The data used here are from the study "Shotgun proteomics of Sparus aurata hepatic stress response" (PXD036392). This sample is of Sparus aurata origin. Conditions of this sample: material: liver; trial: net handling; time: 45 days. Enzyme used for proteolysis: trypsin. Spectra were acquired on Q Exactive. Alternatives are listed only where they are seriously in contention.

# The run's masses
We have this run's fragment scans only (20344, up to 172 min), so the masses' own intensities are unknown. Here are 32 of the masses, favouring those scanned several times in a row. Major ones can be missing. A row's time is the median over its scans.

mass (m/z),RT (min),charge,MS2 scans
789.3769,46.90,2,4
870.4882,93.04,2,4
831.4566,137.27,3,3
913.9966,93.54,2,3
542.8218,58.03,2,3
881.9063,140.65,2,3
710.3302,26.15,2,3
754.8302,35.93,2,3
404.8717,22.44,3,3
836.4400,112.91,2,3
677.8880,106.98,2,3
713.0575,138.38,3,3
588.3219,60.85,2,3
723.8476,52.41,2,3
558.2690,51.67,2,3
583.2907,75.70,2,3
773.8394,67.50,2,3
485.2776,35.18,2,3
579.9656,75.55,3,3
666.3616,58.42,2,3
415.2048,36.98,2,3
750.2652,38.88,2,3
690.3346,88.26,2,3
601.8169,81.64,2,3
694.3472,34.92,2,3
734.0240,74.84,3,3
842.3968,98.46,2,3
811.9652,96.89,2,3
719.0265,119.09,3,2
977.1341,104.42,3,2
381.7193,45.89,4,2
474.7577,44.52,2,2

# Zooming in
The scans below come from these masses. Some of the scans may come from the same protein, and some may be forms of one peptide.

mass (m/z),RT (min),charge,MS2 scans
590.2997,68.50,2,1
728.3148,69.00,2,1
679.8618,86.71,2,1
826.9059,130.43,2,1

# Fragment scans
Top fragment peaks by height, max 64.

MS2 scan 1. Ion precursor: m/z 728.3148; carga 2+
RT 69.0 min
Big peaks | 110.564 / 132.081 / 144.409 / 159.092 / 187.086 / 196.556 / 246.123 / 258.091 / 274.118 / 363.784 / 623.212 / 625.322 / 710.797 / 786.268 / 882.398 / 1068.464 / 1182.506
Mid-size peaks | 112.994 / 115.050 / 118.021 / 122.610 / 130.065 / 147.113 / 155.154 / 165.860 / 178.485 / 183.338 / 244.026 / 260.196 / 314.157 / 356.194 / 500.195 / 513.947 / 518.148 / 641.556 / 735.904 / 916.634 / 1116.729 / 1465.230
Matched peaks:
147.113 y1
260.196 y2
625.322 y5
882.398 y7
1068.464 y9
1182.506 y10
274.118 b2
246.123 a2
623.212 int PC(+57.02)SYD
159.092 imm W
Leading candidate: SWNDAPC(+57.02)SYDLK
Certainty: 99%
Not ruled out: none
Source protein: C-type lectin domain family 4 member M-like (LOC115566269, A0A671U7I0)

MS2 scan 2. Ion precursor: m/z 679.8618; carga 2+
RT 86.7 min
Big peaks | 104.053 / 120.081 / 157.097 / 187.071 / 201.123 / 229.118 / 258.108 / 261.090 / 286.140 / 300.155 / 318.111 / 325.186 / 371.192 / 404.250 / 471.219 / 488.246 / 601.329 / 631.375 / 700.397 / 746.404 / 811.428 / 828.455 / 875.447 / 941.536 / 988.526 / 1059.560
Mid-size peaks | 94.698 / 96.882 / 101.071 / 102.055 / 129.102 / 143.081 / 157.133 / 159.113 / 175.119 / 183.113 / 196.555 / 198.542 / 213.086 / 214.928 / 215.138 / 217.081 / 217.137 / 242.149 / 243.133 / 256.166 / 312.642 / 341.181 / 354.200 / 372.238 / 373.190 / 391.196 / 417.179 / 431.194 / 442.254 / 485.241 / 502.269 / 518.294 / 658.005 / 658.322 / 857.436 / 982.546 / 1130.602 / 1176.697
Matched peaks:
404.250 y4
518.294 y5
631.375 y6
746.404 y7
875.447 y8
988.526 y9
1059.560 y10
1130.602 y11
229.118 b2
300.155 b3
371.192 b4
129.102 y1-H2O
857.436 y8-H2O
201.123 a2
256.166 int AAL
258.108 int DAA
102.055 imm E
Leading candidate: LDAALEDLNGSLK
Certainty: 99%
Not ruled out: none
Source protein: glutathione transferase (gstt1b, A0A671UWT7)

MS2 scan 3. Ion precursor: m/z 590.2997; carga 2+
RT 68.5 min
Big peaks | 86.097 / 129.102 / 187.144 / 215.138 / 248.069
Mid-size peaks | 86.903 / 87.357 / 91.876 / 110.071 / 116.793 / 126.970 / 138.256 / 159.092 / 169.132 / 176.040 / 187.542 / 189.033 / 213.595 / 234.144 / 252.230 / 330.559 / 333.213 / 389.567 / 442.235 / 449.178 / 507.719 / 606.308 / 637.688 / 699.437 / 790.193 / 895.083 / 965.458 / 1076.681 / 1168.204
Matched peaks:
234.144 y2
333.213 y3
606.308 y6
965.458 y9
215.138 b2
129.102 y1-H2O
187.144 a2
86.097 imm L/I
Leading candidate: TLMDISGEVSK
Certainty: 90%
Not ruled out: none
Source protein: C-type lectin domain family 4 member M-like (LOC115566269, A0A671U7I0)

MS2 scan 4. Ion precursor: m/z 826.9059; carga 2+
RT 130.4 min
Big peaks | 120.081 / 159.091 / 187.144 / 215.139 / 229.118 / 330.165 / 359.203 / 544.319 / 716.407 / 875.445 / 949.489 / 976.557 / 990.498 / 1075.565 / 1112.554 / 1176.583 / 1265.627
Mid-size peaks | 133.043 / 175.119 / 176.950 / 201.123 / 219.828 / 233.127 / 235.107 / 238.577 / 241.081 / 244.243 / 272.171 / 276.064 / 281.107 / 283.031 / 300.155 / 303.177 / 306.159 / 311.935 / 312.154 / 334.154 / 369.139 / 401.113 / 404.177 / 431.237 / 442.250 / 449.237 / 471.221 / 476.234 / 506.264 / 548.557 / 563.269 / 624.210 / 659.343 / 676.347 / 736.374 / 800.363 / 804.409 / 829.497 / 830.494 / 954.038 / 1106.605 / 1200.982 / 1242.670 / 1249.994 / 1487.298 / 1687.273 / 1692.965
Matched peaks:
175.119 y1
303.177 y2
431.237 y3
544.319 y4
659.343 y5
990.498 y8
1176.583 y9
215.139 b2
330.165 b3
312.154 b3-H2O
187.144 a2
300.155 int ADL
120.081 imm F
159.091 imm W
Leading candidate: TLDFWYPADLQQR
Certainty: 99%
Not ruled out: none
Source protein: glutathione transferase (gstt1b, A0A671UWT7)

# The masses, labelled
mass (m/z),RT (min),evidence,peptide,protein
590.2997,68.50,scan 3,TLMDISGEVSK,C-type lectin domain family 4 member M-like (A0A671U7I0)
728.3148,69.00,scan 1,SWNDAPC(+57.02)SYDLK,C-type lectin domain family 4 member M-like (A0A671U7I0)
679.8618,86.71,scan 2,LDAALEDLNGSLK,gstt1b
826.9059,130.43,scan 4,TLDFWYPADLQQR,gstt1b

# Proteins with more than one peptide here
- Scans 1 and 3: 2 peptides of C-type lectin domain family 4 member M-like (LOC115566269, A0A671U7I0). These scans cover residues 88-98 and 290-301 of its 312 residues.
- Scans 2 and 4: 2 peptides of glutathione transferase (gstt1b, A0A671UWT7). These scans cover residues 80-92 and 133-145 of its 241 residues.